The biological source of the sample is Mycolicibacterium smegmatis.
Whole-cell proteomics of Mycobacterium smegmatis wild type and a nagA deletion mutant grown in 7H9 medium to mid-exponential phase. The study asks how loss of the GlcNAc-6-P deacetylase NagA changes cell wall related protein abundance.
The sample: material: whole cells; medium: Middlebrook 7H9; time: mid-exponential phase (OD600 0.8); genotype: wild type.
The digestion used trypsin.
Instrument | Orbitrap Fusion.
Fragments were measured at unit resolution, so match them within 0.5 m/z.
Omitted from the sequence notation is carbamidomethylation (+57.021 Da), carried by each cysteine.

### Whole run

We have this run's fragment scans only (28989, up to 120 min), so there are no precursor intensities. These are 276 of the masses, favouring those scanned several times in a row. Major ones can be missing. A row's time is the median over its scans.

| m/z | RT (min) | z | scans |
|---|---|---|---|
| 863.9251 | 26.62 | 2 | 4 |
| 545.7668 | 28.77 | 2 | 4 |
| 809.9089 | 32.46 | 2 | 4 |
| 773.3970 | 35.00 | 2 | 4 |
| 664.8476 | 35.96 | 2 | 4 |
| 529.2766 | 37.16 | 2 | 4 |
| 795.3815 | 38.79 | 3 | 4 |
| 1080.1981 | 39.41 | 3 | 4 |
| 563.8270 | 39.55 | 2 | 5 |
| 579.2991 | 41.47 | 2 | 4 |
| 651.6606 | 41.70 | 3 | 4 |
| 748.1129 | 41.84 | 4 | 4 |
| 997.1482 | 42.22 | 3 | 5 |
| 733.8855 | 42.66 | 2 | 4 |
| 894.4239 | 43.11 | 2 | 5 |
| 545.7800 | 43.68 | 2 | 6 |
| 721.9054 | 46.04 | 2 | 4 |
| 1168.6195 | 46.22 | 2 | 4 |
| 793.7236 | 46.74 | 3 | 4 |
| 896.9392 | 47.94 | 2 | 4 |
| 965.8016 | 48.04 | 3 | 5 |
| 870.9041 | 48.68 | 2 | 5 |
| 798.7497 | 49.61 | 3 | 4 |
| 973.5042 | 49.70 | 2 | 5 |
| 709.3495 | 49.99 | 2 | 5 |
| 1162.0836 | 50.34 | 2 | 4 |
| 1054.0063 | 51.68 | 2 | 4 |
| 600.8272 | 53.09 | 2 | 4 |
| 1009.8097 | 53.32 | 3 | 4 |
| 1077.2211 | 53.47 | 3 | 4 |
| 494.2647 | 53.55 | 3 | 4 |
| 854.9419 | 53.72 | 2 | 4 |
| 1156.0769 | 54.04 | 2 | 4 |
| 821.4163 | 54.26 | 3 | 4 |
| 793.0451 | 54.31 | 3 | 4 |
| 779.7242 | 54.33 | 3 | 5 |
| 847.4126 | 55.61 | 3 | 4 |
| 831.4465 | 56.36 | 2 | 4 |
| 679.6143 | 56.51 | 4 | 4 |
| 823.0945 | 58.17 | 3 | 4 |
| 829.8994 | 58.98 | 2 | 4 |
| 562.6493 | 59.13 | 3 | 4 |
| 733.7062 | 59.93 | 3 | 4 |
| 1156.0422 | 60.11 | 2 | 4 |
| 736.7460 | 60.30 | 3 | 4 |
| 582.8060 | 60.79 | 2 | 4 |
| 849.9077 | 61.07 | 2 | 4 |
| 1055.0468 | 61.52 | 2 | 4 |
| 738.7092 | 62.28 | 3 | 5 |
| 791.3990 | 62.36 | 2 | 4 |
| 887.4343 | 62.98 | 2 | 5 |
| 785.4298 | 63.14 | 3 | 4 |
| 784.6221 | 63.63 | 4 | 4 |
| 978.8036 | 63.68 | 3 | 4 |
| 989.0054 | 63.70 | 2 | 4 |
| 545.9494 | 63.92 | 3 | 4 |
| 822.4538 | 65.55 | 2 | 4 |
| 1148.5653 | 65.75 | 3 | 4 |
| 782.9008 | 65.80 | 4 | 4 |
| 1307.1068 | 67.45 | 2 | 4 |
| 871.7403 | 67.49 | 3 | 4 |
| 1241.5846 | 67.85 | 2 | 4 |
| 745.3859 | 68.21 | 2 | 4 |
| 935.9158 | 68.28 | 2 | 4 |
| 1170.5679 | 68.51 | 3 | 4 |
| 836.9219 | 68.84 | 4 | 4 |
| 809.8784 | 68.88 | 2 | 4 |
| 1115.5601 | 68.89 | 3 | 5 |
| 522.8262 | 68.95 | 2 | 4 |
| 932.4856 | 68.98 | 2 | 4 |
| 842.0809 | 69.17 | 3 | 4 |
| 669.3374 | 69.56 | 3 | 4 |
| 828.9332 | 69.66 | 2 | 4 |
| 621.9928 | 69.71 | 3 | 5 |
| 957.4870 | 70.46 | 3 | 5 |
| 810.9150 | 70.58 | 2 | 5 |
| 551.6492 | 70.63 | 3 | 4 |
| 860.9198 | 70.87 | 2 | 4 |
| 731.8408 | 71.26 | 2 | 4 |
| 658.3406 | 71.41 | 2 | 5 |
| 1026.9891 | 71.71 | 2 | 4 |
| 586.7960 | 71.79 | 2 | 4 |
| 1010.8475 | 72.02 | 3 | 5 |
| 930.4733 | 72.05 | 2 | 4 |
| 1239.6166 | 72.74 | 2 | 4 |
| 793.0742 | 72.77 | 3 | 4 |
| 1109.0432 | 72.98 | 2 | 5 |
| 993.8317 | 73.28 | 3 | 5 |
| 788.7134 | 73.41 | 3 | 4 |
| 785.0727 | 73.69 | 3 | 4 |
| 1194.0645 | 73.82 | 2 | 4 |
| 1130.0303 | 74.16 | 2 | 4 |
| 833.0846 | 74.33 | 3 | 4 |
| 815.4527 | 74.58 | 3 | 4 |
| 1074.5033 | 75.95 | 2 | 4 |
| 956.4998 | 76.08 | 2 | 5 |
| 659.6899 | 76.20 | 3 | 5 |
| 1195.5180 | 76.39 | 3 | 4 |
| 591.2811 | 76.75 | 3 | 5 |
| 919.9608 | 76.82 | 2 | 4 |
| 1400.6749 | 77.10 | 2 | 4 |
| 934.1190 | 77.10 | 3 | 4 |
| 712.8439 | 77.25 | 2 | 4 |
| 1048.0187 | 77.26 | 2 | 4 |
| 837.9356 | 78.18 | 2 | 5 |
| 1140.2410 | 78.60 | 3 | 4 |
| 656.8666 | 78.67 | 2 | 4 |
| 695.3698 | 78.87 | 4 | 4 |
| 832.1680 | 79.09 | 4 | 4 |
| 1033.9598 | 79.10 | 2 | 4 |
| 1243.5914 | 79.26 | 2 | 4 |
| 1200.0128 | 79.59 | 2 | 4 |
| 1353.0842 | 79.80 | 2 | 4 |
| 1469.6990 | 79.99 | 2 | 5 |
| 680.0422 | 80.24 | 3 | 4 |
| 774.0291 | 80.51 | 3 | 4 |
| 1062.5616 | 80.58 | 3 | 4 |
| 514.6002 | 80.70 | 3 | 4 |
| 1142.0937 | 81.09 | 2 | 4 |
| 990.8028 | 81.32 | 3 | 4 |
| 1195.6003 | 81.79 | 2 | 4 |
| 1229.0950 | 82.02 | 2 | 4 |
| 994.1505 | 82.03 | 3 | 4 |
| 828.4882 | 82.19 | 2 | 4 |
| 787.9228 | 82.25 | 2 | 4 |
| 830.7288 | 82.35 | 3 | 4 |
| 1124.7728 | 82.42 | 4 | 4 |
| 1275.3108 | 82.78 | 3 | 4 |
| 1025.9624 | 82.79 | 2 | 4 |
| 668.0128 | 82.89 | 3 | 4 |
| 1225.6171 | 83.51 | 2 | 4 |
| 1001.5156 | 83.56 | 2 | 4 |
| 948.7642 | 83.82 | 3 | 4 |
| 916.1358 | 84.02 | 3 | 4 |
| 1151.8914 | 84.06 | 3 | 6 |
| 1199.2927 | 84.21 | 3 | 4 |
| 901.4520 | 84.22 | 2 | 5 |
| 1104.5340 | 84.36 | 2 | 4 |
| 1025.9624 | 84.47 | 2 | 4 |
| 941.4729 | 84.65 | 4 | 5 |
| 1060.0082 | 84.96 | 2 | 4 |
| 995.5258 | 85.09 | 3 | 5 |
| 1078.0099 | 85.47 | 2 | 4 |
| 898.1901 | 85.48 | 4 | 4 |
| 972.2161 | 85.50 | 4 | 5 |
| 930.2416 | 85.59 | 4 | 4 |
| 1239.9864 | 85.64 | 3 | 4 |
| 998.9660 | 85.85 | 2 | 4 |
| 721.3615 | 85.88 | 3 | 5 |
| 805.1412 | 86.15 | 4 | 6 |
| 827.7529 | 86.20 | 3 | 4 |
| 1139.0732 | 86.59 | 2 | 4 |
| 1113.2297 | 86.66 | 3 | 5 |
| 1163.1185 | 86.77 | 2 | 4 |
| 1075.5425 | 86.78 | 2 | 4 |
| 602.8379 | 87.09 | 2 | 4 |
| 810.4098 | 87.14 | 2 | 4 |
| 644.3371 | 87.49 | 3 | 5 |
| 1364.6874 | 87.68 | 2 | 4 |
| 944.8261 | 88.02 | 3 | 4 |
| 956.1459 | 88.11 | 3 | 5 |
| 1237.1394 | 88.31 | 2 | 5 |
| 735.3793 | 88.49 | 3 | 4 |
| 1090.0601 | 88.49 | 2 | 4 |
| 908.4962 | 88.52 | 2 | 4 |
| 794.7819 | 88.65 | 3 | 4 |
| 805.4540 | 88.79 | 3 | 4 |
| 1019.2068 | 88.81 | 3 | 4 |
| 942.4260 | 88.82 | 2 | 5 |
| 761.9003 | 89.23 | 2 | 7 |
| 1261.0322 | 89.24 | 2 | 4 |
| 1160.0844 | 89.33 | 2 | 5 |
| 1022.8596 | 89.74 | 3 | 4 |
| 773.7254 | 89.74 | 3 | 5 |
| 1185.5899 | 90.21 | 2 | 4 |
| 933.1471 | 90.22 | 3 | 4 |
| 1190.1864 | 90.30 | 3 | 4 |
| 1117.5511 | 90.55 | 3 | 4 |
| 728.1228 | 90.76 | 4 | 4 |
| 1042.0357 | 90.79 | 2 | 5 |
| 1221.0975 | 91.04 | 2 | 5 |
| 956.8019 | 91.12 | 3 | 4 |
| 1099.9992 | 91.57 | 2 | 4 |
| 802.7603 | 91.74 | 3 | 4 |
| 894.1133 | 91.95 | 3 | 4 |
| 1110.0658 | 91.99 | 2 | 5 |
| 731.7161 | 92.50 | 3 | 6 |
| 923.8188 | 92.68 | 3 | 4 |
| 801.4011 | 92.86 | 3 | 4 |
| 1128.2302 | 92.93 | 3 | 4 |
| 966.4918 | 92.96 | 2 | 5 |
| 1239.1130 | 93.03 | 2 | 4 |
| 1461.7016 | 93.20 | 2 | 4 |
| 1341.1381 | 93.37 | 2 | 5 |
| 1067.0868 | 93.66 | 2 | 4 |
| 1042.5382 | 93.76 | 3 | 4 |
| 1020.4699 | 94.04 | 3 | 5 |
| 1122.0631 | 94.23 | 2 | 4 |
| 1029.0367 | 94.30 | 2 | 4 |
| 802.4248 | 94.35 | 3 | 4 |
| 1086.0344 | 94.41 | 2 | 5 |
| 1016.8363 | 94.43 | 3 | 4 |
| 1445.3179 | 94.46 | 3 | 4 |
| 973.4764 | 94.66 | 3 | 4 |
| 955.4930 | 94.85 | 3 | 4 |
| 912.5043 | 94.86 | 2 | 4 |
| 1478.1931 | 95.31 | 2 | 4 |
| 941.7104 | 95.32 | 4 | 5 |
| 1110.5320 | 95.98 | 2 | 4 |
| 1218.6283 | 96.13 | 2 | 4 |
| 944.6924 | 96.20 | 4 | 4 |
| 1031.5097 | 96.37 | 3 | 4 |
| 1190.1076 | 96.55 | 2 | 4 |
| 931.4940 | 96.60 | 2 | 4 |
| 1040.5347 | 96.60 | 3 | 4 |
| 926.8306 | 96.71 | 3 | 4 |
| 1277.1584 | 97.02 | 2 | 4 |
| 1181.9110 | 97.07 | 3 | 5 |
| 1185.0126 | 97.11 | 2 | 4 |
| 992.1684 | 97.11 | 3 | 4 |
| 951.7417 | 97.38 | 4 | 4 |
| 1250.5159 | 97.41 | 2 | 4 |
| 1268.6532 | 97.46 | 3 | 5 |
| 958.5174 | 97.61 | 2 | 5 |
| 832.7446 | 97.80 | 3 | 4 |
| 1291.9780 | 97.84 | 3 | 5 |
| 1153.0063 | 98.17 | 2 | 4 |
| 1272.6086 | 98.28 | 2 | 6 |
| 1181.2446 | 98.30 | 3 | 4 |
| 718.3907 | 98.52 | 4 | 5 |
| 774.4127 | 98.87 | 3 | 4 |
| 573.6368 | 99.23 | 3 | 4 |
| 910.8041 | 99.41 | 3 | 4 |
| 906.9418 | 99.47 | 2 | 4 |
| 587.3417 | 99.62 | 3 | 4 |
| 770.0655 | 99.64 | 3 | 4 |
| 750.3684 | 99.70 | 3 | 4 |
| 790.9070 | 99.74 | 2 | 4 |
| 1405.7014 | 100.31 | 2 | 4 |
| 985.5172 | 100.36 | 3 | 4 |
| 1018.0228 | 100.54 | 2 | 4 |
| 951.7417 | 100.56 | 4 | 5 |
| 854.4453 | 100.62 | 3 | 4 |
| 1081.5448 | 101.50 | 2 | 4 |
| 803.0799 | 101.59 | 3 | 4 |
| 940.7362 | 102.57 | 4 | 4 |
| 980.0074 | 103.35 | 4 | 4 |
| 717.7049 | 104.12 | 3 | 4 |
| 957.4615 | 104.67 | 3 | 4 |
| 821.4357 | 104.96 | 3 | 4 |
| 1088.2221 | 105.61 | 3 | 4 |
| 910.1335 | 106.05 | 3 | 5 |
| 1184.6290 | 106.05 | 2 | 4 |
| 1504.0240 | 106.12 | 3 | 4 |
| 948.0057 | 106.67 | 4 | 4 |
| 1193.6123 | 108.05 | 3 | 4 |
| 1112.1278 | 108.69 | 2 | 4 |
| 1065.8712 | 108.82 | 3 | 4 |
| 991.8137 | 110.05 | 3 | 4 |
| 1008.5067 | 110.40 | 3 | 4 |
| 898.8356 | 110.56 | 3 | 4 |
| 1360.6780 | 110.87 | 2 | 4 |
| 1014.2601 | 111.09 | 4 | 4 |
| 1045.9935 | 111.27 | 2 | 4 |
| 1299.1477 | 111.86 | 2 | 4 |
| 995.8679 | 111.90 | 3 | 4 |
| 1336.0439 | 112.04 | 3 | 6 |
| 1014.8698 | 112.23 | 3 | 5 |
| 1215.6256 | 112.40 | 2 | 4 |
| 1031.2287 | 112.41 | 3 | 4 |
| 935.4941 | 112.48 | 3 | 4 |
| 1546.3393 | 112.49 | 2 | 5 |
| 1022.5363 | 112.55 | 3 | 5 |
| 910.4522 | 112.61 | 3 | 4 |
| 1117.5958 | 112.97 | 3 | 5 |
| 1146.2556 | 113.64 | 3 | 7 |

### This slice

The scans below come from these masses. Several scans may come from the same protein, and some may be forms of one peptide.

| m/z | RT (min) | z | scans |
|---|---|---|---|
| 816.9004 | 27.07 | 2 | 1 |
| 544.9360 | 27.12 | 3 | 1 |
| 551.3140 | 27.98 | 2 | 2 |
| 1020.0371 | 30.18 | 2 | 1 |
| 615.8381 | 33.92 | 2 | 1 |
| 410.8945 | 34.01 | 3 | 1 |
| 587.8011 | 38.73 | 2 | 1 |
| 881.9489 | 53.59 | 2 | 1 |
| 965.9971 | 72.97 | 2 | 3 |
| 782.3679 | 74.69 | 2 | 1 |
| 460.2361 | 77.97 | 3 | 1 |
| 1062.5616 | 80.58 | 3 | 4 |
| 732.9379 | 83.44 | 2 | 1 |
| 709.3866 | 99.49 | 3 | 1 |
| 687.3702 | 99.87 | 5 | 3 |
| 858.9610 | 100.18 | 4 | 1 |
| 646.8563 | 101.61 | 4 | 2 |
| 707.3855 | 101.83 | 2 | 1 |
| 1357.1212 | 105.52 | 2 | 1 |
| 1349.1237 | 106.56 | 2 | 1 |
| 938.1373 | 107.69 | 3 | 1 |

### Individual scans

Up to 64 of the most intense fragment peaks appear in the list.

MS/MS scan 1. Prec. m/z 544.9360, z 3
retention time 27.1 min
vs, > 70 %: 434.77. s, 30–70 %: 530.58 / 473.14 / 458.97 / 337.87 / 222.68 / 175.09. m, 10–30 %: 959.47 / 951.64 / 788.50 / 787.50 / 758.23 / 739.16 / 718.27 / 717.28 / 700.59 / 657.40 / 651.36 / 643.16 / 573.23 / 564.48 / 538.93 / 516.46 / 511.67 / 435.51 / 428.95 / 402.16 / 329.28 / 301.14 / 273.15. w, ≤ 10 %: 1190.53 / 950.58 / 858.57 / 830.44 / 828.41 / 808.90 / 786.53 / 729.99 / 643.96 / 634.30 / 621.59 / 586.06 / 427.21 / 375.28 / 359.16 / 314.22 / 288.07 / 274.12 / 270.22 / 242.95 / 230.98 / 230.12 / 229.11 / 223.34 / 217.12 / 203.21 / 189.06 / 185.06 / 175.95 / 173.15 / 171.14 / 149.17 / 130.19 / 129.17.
Match: TDDNRDIETELRR (near certain, 99%)
Identified fragments:
y10(3+): 434.77
y7(2+): 458.97
y5(2+): 337.87
y11(3+): 473.14
y1: 175.09
y3(2+): 222.68
b9(2+): 530.58
b6: 717.28
y8(2+): 516.46
b8: 959.47
y4: 573.23
prec-H2O(3+): 538.93
y5-NH3: 657.40
y10(2+): 651.36
y6(2+): 402.16
b6+i: 718.27
b7: 830.44
b12(2+): 729.99
b6(2+): 359.16
a2: 189.06
b2: 217.12
y3-NH3: 427.21

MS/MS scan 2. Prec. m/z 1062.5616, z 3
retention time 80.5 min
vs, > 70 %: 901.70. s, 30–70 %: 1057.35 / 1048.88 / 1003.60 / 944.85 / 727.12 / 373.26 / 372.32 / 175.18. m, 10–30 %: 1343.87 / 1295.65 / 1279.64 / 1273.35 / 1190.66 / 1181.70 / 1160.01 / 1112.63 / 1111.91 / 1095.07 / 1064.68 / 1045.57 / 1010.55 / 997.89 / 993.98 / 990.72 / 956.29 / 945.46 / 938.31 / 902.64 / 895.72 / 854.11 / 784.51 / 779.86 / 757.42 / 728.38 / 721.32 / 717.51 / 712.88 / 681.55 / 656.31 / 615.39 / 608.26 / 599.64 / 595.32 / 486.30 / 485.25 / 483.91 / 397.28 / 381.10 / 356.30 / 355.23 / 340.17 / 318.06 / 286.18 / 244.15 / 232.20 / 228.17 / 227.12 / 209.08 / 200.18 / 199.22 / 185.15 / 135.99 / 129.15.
Match: LLEEPILRPGSWIGGDRDGNPNVTPEVVR (very likely, 90%)
Identified fragments:
y1: 175.18
y13(2+): 727.12
b2: 227.12
b3: 356.30
a2: 199.22
y11: 1181.70
y21(2+): 1111.91
b17(2+): 945.46
y14(2+): 784.51
y9: 1010.55
b4: 485.25
y12-NH3: 1279.64

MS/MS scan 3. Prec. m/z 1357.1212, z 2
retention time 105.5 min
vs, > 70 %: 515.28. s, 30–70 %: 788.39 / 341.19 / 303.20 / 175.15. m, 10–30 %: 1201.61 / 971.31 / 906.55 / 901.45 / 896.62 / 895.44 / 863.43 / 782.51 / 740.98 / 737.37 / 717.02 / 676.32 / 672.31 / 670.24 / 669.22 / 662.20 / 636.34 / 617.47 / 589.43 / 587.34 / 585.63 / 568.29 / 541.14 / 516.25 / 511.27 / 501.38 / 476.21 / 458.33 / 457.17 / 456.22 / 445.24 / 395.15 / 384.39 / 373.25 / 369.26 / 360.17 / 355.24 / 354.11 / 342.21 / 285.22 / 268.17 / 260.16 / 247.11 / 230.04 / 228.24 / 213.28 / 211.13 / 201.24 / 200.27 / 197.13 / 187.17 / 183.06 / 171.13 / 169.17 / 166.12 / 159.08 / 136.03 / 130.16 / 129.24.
Match: VM[Oxidation]LPGWYGTGSAFENWIGTDPDGAR (very likely, 90%)
Identified fragments:
y5: 515.28
y8: 788.39
y3: 303.20
y1: 175.15
b4: 457.17
y5+i: 516.25
Imm-W: 159.08
b2: 247.11
a6: 672.31
b3: 360.17
y11: 1201.61
y2-H2O: 228.24
Imm-Y: 136.03
y9: 901.45
y3-H2O: 285.22
b7: 863.43

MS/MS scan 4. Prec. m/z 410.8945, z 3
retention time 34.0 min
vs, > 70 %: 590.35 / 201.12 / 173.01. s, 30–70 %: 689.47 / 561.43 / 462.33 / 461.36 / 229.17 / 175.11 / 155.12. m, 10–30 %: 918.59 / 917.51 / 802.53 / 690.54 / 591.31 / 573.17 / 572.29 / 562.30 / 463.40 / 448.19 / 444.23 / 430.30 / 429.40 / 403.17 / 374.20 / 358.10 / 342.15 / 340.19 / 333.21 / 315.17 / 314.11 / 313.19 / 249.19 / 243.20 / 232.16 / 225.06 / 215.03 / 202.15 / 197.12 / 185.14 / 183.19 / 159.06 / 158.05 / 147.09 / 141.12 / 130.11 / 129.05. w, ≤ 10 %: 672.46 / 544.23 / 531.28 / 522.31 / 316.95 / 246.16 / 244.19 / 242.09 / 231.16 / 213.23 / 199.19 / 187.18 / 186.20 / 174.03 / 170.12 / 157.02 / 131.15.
Match: AELDLVESARK (near certain, 99%)
Identified fragments:
y5: 590.35
b2: 201.12
a2: 173.01
y6: 689.47
y4: 461.36
y7: 802.53
y5+i: 591.31
y6+i: 690.54
y1-NH3: 130.11
y1: 147.09
y8: 917.51
b8(2+): 429.40
y3: 374.20
y4(2+): 231.16
y6-NH3: 672.46

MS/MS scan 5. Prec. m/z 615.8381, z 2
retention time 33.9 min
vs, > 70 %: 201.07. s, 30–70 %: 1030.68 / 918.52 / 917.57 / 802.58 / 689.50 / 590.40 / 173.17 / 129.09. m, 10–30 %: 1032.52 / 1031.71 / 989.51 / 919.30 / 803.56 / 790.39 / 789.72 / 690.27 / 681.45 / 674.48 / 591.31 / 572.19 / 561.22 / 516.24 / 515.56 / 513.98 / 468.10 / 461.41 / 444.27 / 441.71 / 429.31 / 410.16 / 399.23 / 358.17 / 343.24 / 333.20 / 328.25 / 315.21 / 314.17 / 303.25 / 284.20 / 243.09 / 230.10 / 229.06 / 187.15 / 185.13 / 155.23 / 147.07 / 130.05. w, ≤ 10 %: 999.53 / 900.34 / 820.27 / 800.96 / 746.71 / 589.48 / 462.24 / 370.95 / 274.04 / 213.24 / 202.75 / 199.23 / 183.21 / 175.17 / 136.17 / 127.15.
Same neutral mass as scan 4, at another charge and at about the same time. Recurring here: scan 4's b2, y1, y4, y5, y6, y7 and y8.
Match: AELDLVESARK (near certain, 99%)
Identified fragments:
b2: 201.07
y5: 590.40
y8: 917.57
y6: 689.50
a2: 173.17
y7: 802.58
y1-H2O: 129.09
y8+i: 918.52
y9: 1030.68
y4: 461.41
y5+i: 591.31
b4: 429.31
y9+i: 1031.71
b3: 314.17
y2: 303.25
y1: 147.07
y7+i: 803.56
y4+i: 462.24
b2-H2O: 183.21

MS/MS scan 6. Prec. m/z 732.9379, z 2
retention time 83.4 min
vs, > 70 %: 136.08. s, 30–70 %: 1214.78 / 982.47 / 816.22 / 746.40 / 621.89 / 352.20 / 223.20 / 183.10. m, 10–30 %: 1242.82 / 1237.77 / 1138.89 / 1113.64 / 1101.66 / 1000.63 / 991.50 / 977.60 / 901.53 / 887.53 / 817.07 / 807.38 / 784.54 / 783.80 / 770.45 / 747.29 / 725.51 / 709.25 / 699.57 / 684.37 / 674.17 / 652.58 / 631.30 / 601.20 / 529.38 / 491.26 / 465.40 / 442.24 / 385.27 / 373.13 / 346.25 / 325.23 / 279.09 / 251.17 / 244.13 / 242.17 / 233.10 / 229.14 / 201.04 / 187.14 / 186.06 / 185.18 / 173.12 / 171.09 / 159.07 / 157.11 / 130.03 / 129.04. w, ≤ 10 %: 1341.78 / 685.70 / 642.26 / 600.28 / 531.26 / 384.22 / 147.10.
Match: HILTLWQTALIR (very likely, 90%)
Identified fragments:
y10: 1214.78
a2: 223.20
b6-H2O: 746.40
b2-H2O: 233.10
b2: 251.17
y8: 1000.63
y9: 1101.66
b3-H2O: 346.25
b4: 465.40
y1-H2O: 157.11
Imm-W: 159.07
b6-H2O+i: 747.29
y7: 887.53
y6-NH3: 684.37
y3-NH3: 384.22

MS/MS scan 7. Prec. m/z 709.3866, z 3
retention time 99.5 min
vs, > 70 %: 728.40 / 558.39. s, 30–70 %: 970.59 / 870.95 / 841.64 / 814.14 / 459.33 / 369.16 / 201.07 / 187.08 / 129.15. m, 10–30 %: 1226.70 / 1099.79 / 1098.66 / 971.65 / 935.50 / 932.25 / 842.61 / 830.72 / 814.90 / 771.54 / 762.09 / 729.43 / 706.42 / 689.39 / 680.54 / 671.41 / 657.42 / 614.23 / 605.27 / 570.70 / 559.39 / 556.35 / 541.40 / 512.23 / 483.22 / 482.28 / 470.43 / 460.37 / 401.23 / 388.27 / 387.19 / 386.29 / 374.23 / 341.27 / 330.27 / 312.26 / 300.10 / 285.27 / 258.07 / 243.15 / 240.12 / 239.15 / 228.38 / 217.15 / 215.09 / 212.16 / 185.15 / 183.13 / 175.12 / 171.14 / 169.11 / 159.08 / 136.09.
Match: EGAELSELAQKELGIVAAAAR (near certain, 99%)
Identified fragments:
y8: 728.40
y6: 558.39
y5: 459.33
y10 or y19(2+): 970.59
y9: 841.64
y16(2+): 814.14
b4-H2O: 369.16
y17(2+): 870.95
b2: 187.08
y1: 175.12
b3: 258.07
y8+i: 729.43
y7: 671.41
y4: 388.27
y9+i: 842.61
b2-H2O: 169.11
b3-H2O: 240.12
y6+i: 559.39
b4: 387.19
y5+i: 460.37
y18(2+): 935.50
y11: 1098.66
a2 or y3(2+): 159.08
y14(2+): 706.42
b5-H2O: 482.28
b19-H2O(2+): 932.25
y12: 1226.70

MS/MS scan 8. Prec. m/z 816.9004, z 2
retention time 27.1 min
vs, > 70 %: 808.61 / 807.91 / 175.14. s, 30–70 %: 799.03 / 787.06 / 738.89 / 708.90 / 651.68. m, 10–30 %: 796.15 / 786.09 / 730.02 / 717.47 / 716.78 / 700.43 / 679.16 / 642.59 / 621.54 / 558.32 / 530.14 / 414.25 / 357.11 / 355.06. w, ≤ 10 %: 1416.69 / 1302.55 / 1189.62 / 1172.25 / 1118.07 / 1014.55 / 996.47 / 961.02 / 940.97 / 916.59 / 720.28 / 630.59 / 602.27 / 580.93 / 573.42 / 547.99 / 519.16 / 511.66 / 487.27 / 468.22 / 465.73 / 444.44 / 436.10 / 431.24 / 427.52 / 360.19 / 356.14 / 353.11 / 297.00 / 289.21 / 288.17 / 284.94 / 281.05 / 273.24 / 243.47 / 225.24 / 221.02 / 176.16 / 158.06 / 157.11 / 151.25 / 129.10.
The same neutral mass as scan 1, at another charge and at about the same time. Recurring here: scan 1's b6, b12(2+), y1, y4 and y10(2+).
Match: TDDNRDIETELRR (near certain, 99%)
Identified fragments:
y1: 175.14
prec-H2O(2+): 807.91
y10(2+): 651.68
y11(2+): 708.90
y10-H2O(2+): 642.59
b12(2+): 730.02
b6: 717.47
y4: 573.42
b5: 602.27
y3: 444.44
b10: 1189.62
y11: 1416.69
y1-H2O: 157.11
b11: 1302.55
y8-NH3: 1014.55
y7: 916.59

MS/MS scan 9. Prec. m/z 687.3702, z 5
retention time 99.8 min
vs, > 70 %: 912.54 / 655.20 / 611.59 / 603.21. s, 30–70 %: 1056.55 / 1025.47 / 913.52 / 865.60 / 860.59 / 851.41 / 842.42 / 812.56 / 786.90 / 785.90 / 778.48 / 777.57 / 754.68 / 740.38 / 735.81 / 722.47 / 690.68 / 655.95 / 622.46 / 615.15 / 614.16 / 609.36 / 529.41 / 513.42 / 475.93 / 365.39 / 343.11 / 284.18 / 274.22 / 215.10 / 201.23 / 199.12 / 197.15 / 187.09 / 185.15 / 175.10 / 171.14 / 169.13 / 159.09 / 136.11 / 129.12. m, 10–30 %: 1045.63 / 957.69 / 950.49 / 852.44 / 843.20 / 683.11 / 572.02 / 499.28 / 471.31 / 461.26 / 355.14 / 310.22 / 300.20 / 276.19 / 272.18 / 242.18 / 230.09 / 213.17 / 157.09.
Match: KLDAADLDVDKVADTLTGALVSPVITAHPTETR (near certain, 99%)
Identified fragments:
y5: 603.21
y8: 912.54
y1: 175.10
y6: 740.38
y9: 1025.47
b10: 1056.55
b6: 614.16
b15(2+): 785.90
b8 or b16(2+): 842.42
y8+i: 913.52
b2: 242.18
y1-H2O: 157.09
y2: 276.19
b9(2+) or a5: 471.31
b5: 499.28

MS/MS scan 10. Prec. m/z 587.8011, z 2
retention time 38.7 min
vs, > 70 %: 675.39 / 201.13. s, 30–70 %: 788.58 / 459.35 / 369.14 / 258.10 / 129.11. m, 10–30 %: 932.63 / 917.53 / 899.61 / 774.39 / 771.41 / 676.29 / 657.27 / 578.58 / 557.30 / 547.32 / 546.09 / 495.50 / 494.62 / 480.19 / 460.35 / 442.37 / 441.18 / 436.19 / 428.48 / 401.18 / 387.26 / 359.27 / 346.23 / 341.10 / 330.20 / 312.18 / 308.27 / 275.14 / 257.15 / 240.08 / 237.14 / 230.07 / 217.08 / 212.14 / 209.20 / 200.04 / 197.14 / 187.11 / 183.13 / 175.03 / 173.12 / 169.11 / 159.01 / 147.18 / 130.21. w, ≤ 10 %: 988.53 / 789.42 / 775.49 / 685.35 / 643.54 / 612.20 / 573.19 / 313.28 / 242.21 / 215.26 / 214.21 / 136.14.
Against scan 7, this peptide measures about 951.55 Da lighter. The peaks in common include scan 7's b2, b3 and b4. Shifted by that mass: that scan's y11 to 147.18 (y1 here), y12 to 275.14 (y2 here).
Match: EGAELSELAQK (near certain, 99%)
Identified fragments:
y6: 675.39
y4: 459.35
b3: 258.10
b4-H2O: 369.14
y7: 788.58
y1-H2O: 129.11
y3: 346.23
b2: 187.11
y6+i: 676.29
y2: 275.14
b2-H2O: 169.11
b4: 387.26
y1: 147.18
a3: 230.07
a4: 359.27
b3-H2O: 240.08
y4+i: 460.35
y8: 917.53
y9: 988.53
y7+i: 789.42

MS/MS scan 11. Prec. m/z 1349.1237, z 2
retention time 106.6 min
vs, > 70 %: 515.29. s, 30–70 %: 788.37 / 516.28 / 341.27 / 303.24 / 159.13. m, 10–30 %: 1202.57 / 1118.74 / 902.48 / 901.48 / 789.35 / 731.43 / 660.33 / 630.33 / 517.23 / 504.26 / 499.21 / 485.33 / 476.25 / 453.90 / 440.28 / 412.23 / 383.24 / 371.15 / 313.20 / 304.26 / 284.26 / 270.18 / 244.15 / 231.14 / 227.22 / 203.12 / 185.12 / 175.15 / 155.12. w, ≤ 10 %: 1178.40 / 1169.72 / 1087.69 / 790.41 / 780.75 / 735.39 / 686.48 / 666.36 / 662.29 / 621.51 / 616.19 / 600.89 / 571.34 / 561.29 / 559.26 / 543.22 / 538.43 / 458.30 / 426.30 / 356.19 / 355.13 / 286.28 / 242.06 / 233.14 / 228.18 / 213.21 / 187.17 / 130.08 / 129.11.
Relative to scan 3, the neutral mass is about 15.99 Da lighter. The peaks in common include scan 3's y1, y3, y5, y8 and y9. Moved by the same mass: that scan's b2 to 231.14.
Match: VMLPGWYGTGSAFENWIGTDPDGAR (very likely, 90%)
Identified fragments:
y5: 515.29
y3: 303.24
y8: 788.37
y5+i: 516.28
Imm-W: 159.13
y1: 175.15
a2: 203.12
y8+i: 789.35
y6: 630.33
b2: 231.14
y9: 901.48
y9+i: 902.48
y7: 731.43
b12-H2O: 1202.57
b2-H2O: 213.21
y3-NH3: 286.28
b6-H2O: 666.36
y10: 1087.69

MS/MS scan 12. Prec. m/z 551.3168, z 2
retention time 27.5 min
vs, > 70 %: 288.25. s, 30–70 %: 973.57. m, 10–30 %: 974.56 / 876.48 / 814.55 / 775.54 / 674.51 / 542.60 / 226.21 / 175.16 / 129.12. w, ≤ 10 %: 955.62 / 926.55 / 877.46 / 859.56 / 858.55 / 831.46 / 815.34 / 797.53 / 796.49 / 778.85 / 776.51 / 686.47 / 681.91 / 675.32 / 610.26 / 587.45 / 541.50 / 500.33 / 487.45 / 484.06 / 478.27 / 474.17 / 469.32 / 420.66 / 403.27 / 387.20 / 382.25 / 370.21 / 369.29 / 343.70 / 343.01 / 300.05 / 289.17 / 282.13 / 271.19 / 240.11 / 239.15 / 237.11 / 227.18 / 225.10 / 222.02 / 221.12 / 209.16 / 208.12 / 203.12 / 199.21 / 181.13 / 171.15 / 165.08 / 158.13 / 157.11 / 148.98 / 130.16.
Match: KPTTSIADLR (near certain, 99%)
Identified fragments:
y2: 288.25
y9: 973.57
y8: 876.48
b2: 226.21
y7: 775.54
b8: 814.55
y1: 175.16
y9+i: 974.56
y6: 674.51
prec-H2O(2+): 542.60
b2-NH3: 209.16
b8-NH3: 797.53
y5: 587.45
y2-NH3: 271.19
y8-H2O: 858.55
y8+i: 877.46
b8-H2O: 796.49
y4: 474.17
y9-H2O: 955.62
y7+i: 776.51
y6+i: 675.32
y1-NH3: 158.13
y1-H2O: 157.11
b2-H2O: 208.12
y3: 403.27

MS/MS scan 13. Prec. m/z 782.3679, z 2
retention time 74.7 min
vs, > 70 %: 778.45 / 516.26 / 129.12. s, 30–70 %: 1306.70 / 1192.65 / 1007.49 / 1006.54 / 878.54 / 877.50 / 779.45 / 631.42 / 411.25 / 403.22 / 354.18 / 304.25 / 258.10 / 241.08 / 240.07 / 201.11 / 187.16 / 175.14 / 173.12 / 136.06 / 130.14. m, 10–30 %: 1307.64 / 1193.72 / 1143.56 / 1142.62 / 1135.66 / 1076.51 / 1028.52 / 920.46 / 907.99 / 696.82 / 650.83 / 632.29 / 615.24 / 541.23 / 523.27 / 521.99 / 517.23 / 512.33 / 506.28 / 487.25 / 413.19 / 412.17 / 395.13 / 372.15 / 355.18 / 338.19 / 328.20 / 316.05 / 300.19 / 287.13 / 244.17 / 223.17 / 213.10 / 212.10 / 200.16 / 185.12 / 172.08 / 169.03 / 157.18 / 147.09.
Match: EQNGEEVFDLVER (near certain, 99%)
Identified fragments:
y6: 778.45
y4: 516.26
b2-H2O: 240.07
y1: 175.14
y7: 877.50
y5: 631.42
y8: 1006.54
y6+i: 779.45
y10: 1192.65
b4-H2O: 411.25
y3: 403.22
y8+i: 1007.49
b3-H2O: 354.18
y2: 304.25
y11: 1306.70
b2: 258.10
y10+i: 1193.72
y11+i: 1307.64
y1-H2O: 157.18
b3: 372.15
b5-NH3: 541.23
b10-H2O: 1143.56
y4+i: 517.23
y9: 1135.66
y5+i: 632.29
y2-NH3: 287.13

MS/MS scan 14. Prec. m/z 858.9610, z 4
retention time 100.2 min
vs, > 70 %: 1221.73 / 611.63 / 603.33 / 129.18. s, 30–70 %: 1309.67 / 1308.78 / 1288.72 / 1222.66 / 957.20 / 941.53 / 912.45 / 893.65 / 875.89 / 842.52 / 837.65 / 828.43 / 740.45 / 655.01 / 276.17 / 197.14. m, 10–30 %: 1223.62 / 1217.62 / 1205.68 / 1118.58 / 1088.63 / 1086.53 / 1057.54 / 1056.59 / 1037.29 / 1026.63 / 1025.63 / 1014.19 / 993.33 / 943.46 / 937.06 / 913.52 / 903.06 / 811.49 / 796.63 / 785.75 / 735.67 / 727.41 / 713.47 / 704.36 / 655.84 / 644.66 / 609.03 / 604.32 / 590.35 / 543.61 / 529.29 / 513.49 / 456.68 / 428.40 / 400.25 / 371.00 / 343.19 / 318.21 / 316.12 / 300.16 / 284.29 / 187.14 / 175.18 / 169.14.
Same neutral mass as scan 9, in a different charge state and at about the same time. Shared peaks include that scan's b10, y1, y2, y5, y6, y8 and y9.
Match: KLDAADLDVDKVADTLTGALVSPVITAHPTETR (near certain, 99%)
Identified fragments:
y5: 603.33
y11(2+): 611.63
y11: 1221.73
y12(2+): 655.01
y11+i: 1222.66
y8: 912.45
b8 or b16(2+): 842.52
y12: 1308.78
y6: 740.45
b19(2+): 957.20
y17(2+): 875.89
b9: 941.53
y12+i: 1309.67
y2: 276.17
y5+i: 604.32
y9: 1025.63
y6(2+): 371.00
y8+i: 913.52
y1: 175.18
y9(2+): 513.49
y7: 811.49
b10: 1056.59
y9+i: 1026.63
y26(3+): 903.06
b14(2+): 735.67
y15(2+): 796.63
b7: 727.41
b4: 428.40

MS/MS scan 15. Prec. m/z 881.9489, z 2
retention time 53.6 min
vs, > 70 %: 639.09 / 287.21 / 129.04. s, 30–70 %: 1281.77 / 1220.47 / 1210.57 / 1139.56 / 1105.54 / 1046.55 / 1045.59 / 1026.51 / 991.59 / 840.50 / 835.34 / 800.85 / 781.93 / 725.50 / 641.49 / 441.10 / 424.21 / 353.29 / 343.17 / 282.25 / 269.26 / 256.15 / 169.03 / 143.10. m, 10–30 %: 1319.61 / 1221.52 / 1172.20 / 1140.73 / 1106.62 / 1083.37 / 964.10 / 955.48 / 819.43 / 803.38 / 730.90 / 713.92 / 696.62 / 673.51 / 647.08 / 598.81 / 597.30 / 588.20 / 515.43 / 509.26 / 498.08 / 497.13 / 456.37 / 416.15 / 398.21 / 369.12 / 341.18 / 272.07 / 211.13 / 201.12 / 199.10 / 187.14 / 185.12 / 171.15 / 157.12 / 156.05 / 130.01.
Match: VTPALAALADACHEPAR (near certain, 99%)
Identified fragments:
y15(2+): 781.93
y9: 1026.51
y11: 1210.57
y10: 1139.56
y7: 840.50
y3: 343.17
y12: 1281.77
y12(2+): 641.49
b4: 369.12
b2: 201.12
a4: 341.18
y10+i: 1140.73
y1-H2O: 157.12
y8: 955.48

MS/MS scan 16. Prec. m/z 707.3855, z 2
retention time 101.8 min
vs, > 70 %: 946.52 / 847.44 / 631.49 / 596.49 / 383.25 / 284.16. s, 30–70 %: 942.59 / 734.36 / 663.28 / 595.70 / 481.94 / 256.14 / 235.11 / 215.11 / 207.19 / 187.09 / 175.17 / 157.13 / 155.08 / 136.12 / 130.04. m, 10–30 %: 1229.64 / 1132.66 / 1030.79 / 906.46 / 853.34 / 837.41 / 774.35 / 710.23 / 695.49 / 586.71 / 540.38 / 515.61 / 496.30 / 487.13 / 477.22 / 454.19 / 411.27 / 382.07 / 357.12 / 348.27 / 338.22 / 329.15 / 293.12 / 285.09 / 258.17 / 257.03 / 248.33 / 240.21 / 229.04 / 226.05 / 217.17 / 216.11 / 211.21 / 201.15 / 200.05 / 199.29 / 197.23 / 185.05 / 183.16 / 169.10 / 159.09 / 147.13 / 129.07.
Match: AIPWVLAWSQSR (near certain, 99%)
Identified fragments:
y8: 946.52
y7: 847.44
y5: 663.28
y6: 734.36
y1: 175.17
a2 or y1-H2O: 157.13
y4: 477.22
y9: 1132.66
y10: 1229.64
Imm-W: 159.09
b2: 185.05

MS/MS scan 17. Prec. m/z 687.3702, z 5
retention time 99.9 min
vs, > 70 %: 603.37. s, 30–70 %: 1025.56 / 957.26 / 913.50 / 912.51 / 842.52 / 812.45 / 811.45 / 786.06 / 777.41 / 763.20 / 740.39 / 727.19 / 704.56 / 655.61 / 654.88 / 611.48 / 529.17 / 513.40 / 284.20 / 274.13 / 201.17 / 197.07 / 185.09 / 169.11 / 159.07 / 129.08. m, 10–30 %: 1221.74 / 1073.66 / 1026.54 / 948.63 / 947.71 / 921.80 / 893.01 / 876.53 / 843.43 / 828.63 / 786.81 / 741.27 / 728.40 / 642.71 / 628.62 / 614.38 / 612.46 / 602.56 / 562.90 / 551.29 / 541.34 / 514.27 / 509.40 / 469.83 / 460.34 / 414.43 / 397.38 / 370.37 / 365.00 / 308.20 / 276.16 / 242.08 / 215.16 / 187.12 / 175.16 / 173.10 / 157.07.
The same precursor as scan 9 and at about the same time. The peaks in common include scan 9's b6, b15(2+), y1, y2, y5, y6, y8 and y9.
Match: KLDAADLDVDKVADTLTGALVSPVITAHPTETR (near certain, 99%)
Identified fragments:
y5: 603.37
y11(2+): 611.48
y8: 912.51
y6: 740.39
b15(2+): 786.06
y12(2+): 654.88
y19(3+): 655.61
y9(2+): 513.40
y13(2+): 704.56
b8 or b16(2+): 842.52
y7: 811.45
y8+i: 913.50
b19(2+): 957.26
y9: 1025.56
y1: 175.16
y2: 276.16
y6+i: 741.27
b12(2+): 642.71
b18(2+): 921.80
y10(2+): 562.90
b6: 614.38
y1-H2O: 157.07
y11: 1221.74
b17(2+): 893.01
y9+i: 1026.54

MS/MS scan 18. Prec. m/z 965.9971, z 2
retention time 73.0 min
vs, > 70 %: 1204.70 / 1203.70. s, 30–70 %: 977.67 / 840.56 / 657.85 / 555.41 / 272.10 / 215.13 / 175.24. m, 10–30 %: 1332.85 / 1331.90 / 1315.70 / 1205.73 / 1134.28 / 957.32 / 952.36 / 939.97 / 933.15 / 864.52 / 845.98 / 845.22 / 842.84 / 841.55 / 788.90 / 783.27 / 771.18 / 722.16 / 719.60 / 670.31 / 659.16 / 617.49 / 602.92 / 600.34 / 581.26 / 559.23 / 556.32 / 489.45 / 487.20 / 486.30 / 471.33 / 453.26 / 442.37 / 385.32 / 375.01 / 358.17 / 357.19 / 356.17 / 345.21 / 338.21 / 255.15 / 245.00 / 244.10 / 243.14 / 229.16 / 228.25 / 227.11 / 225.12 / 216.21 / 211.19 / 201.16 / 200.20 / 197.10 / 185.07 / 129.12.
Match: EILDEQPEHGLDLGLPR (near certain, 99%)
Identified fragments:
y11: 1203.70
y11+i: 1204.70
y5: 555.41
y8: 840.56
y2: 272.10
y9: 977.67
a2: 215.13
y1: 175.24
y8+i: 841.55
y6: 670.31
y15(2+): 845.22
y5+i: 556.32
b2: 243.14
y9(2+): 489.45
b2-H2O: 225.12
y2-NH3: 255.15
b3-H2O: 338.21
prec-H2O(2+): 957.32
b4-H2O: 453.26
b5: 600.34
b4: 471.33
y4: 442.37
y7: 783.27
y3: 385.32
b3: 356.17
y12: 1331.90

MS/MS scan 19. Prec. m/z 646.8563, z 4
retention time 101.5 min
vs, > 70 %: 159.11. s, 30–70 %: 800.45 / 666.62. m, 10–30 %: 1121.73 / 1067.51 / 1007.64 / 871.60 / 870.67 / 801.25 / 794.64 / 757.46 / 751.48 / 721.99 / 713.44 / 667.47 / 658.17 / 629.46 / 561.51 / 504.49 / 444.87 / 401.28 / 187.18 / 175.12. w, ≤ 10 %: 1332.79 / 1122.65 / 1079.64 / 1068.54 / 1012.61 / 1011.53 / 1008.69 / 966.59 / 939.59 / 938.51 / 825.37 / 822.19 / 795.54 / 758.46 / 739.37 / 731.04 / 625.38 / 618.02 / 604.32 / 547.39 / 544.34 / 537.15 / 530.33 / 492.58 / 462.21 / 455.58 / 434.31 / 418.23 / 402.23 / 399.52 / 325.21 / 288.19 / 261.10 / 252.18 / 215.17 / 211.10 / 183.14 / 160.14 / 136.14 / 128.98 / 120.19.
Match: SVFNRFPYLEPLNHLQVELLR (near certain, 99%)
Identified fragments:
a2: 159.11
y11(2+): 666.62
y19(3+): 800.45
y6: 757.46
b2: 187.18
y1: 175.12
y9(2+): 561.51
y7: 870.67
y8(2+): 504.49
b6: 751.48
y12-H2O(2+): 721.99
y3: 401.28
y5: 629.46
y17(3+): 713.44
y9: 1121.73
y8: 1007.64
y11(3+): 444.87
y6+i: 758.46
b5: 604.32
y10(2+): 618.02
b11-H2O: 1332.79
y4: 530.33
y12(2+): 731.04
Imm-Y: 136.14
b8: 1011.53
y9+i: 1122.65
y3+i: 402.23
Imm-F: 120.19
y2: 288.19

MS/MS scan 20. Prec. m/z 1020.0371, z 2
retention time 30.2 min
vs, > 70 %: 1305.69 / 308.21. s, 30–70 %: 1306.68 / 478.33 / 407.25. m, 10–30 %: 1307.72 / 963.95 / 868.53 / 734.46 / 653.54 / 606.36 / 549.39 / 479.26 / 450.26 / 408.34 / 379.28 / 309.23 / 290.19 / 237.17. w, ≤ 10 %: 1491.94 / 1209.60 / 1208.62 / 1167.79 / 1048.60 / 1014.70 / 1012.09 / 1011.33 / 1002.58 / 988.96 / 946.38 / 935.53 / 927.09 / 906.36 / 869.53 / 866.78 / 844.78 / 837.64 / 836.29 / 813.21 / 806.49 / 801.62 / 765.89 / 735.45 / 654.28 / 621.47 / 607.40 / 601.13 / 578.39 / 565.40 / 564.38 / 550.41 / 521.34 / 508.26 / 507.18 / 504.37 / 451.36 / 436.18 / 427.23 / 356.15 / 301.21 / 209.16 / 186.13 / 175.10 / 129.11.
Match: AVHVAAGKPPQDSSLAATYR (near certain, 99%)
Identified fragments:
b3: 308.21
y12: 1305.69
y12+i: 1306.68
b4: 407.25
b5: 478.33
b6: 549.39
y8: 868.53
b8: 734.46
b5+i: 479.26
b3-H2O: 290.19
a4: 379.28
a5: 450.26
b7: 606.36
b4+i: 408.34
y12(2+): 653.54
b6+i: 550.41
b8+i: 735.45
y1: 175.10
y11: 1208.62
y8+i: 869.53
y5-NH3: 564.38
b7+i: 607.40
a6: 521.34
y11+i: 1209.60
a7: 578.39

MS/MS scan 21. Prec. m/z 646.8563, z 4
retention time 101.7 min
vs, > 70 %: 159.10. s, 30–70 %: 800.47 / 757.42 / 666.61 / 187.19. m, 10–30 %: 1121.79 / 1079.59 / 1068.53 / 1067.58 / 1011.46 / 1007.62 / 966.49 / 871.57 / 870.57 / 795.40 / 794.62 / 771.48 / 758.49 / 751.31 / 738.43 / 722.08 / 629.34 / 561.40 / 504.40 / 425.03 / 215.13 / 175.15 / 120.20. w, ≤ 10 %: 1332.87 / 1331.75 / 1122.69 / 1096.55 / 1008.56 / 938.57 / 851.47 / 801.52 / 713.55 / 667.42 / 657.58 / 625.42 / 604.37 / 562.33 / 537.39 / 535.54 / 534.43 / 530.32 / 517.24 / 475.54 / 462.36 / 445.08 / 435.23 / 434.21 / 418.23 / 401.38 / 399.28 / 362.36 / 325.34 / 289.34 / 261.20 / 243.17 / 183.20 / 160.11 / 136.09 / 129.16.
Same precursor as scan 19 and at about the same time. Shared peaks include scan 19's y6, y7, y8, y8(2+), y9, y9(2+), y11(2+) and y19(3+).
Match: SVFNRFPYLEPLNHLQVELLR (near certain, 99%)
Identified fragments:
a2: 159.10
y11(2+): 666.61
b2: 187.19
y19(3+): 800.47
y6: 757.42
y7: 870.57
y1: 175.15
y8(2+): 504.40
b6 or y18(3+): 751.31
y12-H2O(2+): 722.08
y5: 629.34
y6+i: 758.49
b7(2+): 425.03
y9(2+): 561.40
Imm-F: 120.20
y8: 1007.62
y9: 1121.79
y7+i: 871.57
b8: 1011.46
Imm-Y: 136.09
y3: 401.38
y4: 530.32
y11: 1331.75
b5: 604.37
y8+i: 1008.56
y9+i: 1122.69
y11-H2O(2+): 657.58
y11+i: 1332.87
a9: 1096.55

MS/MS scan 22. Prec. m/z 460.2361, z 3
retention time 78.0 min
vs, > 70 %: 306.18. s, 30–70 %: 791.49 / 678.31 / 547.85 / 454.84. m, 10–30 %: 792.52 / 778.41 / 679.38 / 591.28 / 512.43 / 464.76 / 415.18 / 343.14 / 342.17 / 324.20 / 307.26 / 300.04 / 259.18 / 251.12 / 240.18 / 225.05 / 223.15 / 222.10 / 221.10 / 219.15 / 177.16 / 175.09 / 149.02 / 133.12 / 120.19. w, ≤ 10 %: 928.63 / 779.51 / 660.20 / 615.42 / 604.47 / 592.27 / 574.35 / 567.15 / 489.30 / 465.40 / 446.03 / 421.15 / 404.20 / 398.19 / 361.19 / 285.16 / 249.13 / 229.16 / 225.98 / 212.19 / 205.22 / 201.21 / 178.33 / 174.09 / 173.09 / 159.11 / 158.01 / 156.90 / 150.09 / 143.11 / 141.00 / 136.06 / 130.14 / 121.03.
Match: VFGFHLSGLDMR (near certain, 99%)
Identified fragments:
y2: 306.18
y6: 678.31
y7: 791.49
a2: 219.15
Imm-F: 120.19
y1: 175.09
b6-H2O(2+): 342.17
y6+i: 679.38
y8(2+): 464.76
y7+i: 792.52
y5: 591.28
y8: 928.63
y5-NH3: 574.35
y10(2+): 567.15
b2-H2O: 229.16
y3-NH3: 404.20
y3: 421.15
y1-NH3: 158.01
y5+i: 592.27

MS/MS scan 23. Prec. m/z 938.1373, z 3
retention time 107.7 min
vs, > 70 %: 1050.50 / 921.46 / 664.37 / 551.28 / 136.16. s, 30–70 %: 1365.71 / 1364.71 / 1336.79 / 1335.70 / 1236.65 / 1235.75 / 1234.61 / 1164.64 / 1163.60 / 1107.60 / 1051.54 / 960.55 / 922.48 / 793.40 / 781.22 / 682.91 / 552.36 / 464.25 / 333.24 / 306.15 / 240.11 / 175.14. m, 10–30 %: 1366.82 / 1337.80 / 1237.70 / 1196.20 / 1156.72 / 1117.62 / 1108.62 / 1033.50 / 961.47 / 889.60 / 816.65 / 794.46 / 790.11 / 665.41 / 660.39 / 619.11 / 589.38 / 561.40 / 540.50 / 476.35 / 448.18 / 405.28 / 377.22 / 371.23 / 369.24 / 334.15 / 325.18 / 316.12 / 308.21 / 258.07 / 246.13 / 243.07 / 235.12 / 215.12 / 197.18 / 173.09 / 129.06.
Match: AAYVALAHYFEQITALEQELSMSAR (near certain, 99%)
Identified fragments:
y5: 551.28
y6: 664.37
y9: 1050.50
Imm-Y: 136.16
y8: 921.46
y3: 333.24
y10: 1163.60
y7: 793.40
y4: 464.25
b3: 306.15
y1: 175.14
y12 or y23(2+): 1335.70
b12: 1364.71
y8+i: 922.48
y11: 1234.61
b9: 960.55
b12+i: 1365.71
y5+i: 552.36
b12(2+): 682.91
y10+i: 1164.64
b10: 1107.60
y9+i: 1051.54
y7+i: 794.46
b15-H2O(2+): 816.65
b10+i: 1108.62
b5: 476.35
b9+i: 961.47
a4: 377.22
b4: 405.28
y6+i: 665.41
y3-NH3: 316.12
y2: 246.13
b7: 660.39
b14(2+): 790.11
y9-NH3: 1033.50
b11(2+): 619.11
a6: 561.40
b6: 589.38

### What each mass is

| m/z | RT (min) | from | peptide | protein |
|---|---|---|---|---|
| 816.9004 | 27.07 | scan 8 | TDDNRDIETELRR | ppc |
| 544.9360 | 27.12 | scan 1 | TDDNRDIETELRR | ppc |
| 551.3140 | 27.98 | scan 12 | KPTTSIADLR | ppc |
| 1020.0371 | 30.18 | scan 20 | AVHVAAGKPPQDSSLAATYR | ppc |
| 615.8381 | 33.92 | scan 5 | AELDLVESARK | ppc |
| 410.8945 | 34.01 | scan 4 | AELDLVESARK | ppc |
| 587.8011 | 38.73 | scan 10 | EGAELSELAQK | ppc |
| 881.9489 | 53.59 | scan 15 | VTPALAALADACHEPAR | ppc |
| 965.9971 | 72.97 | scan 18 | EILDEQPEHGLDLGLPR | ppc |
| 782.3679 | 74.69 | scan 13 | EQNGEEVFDLVER | ppc |
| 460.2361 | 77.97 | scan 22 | VFGFHLSGLDMR | ppc |
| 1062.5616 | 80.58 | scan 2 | LLEEPILRPGSWIGGDRDGNPNVTPEVVR | ppc |
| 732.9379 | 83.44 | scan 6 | HILTLWQTALIR | ppc |
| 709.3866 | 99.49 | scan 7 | EGAELSELAQKELGIVAAAAR | ppc |
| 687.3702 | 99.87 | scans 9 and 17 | KLDAADLDVDKVADTLTGALVSPVITAHPTETR | ppc |
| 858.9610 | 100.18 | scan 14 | KLDAADLDVDKVADTLTGALVSPVITAHPTETR | ppc |
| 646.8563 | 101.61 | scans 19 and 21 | SVFNRFPYLEPLNHLQVELLR | ppc |
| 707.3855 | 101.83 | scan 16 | AIPWVLAWSQSR | ppc |
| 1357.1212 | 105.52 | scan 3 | VM[Oxidation]LPGWYGTGSAFENWIGTDPDGAR | ppc |
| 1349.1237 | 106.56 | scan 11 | VMLPGWYGTGSAFENWIGTDPDGAR | ppc |
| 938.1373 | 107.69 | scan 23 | AAYVALAHYFEQITALEQELSMSAR | ppc |

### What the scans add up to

- Scans 1, 2, 3, 4, 5, 6, 7, 8, 9, 10, 11, 12, 13, 14, 15, 16, 17, 18, 19, 20, 21, 22 and 23: 17 peptides of Phosphoenolpyruvate carboxylase (ppc, A0QWX4). These scans cover residues 45-57, 114-166, 191-215, 260-288, 294-318, 322-338, 360-376, 416-427, 475-495, 607-617, 754-800 and 883-903 of its 933 residues.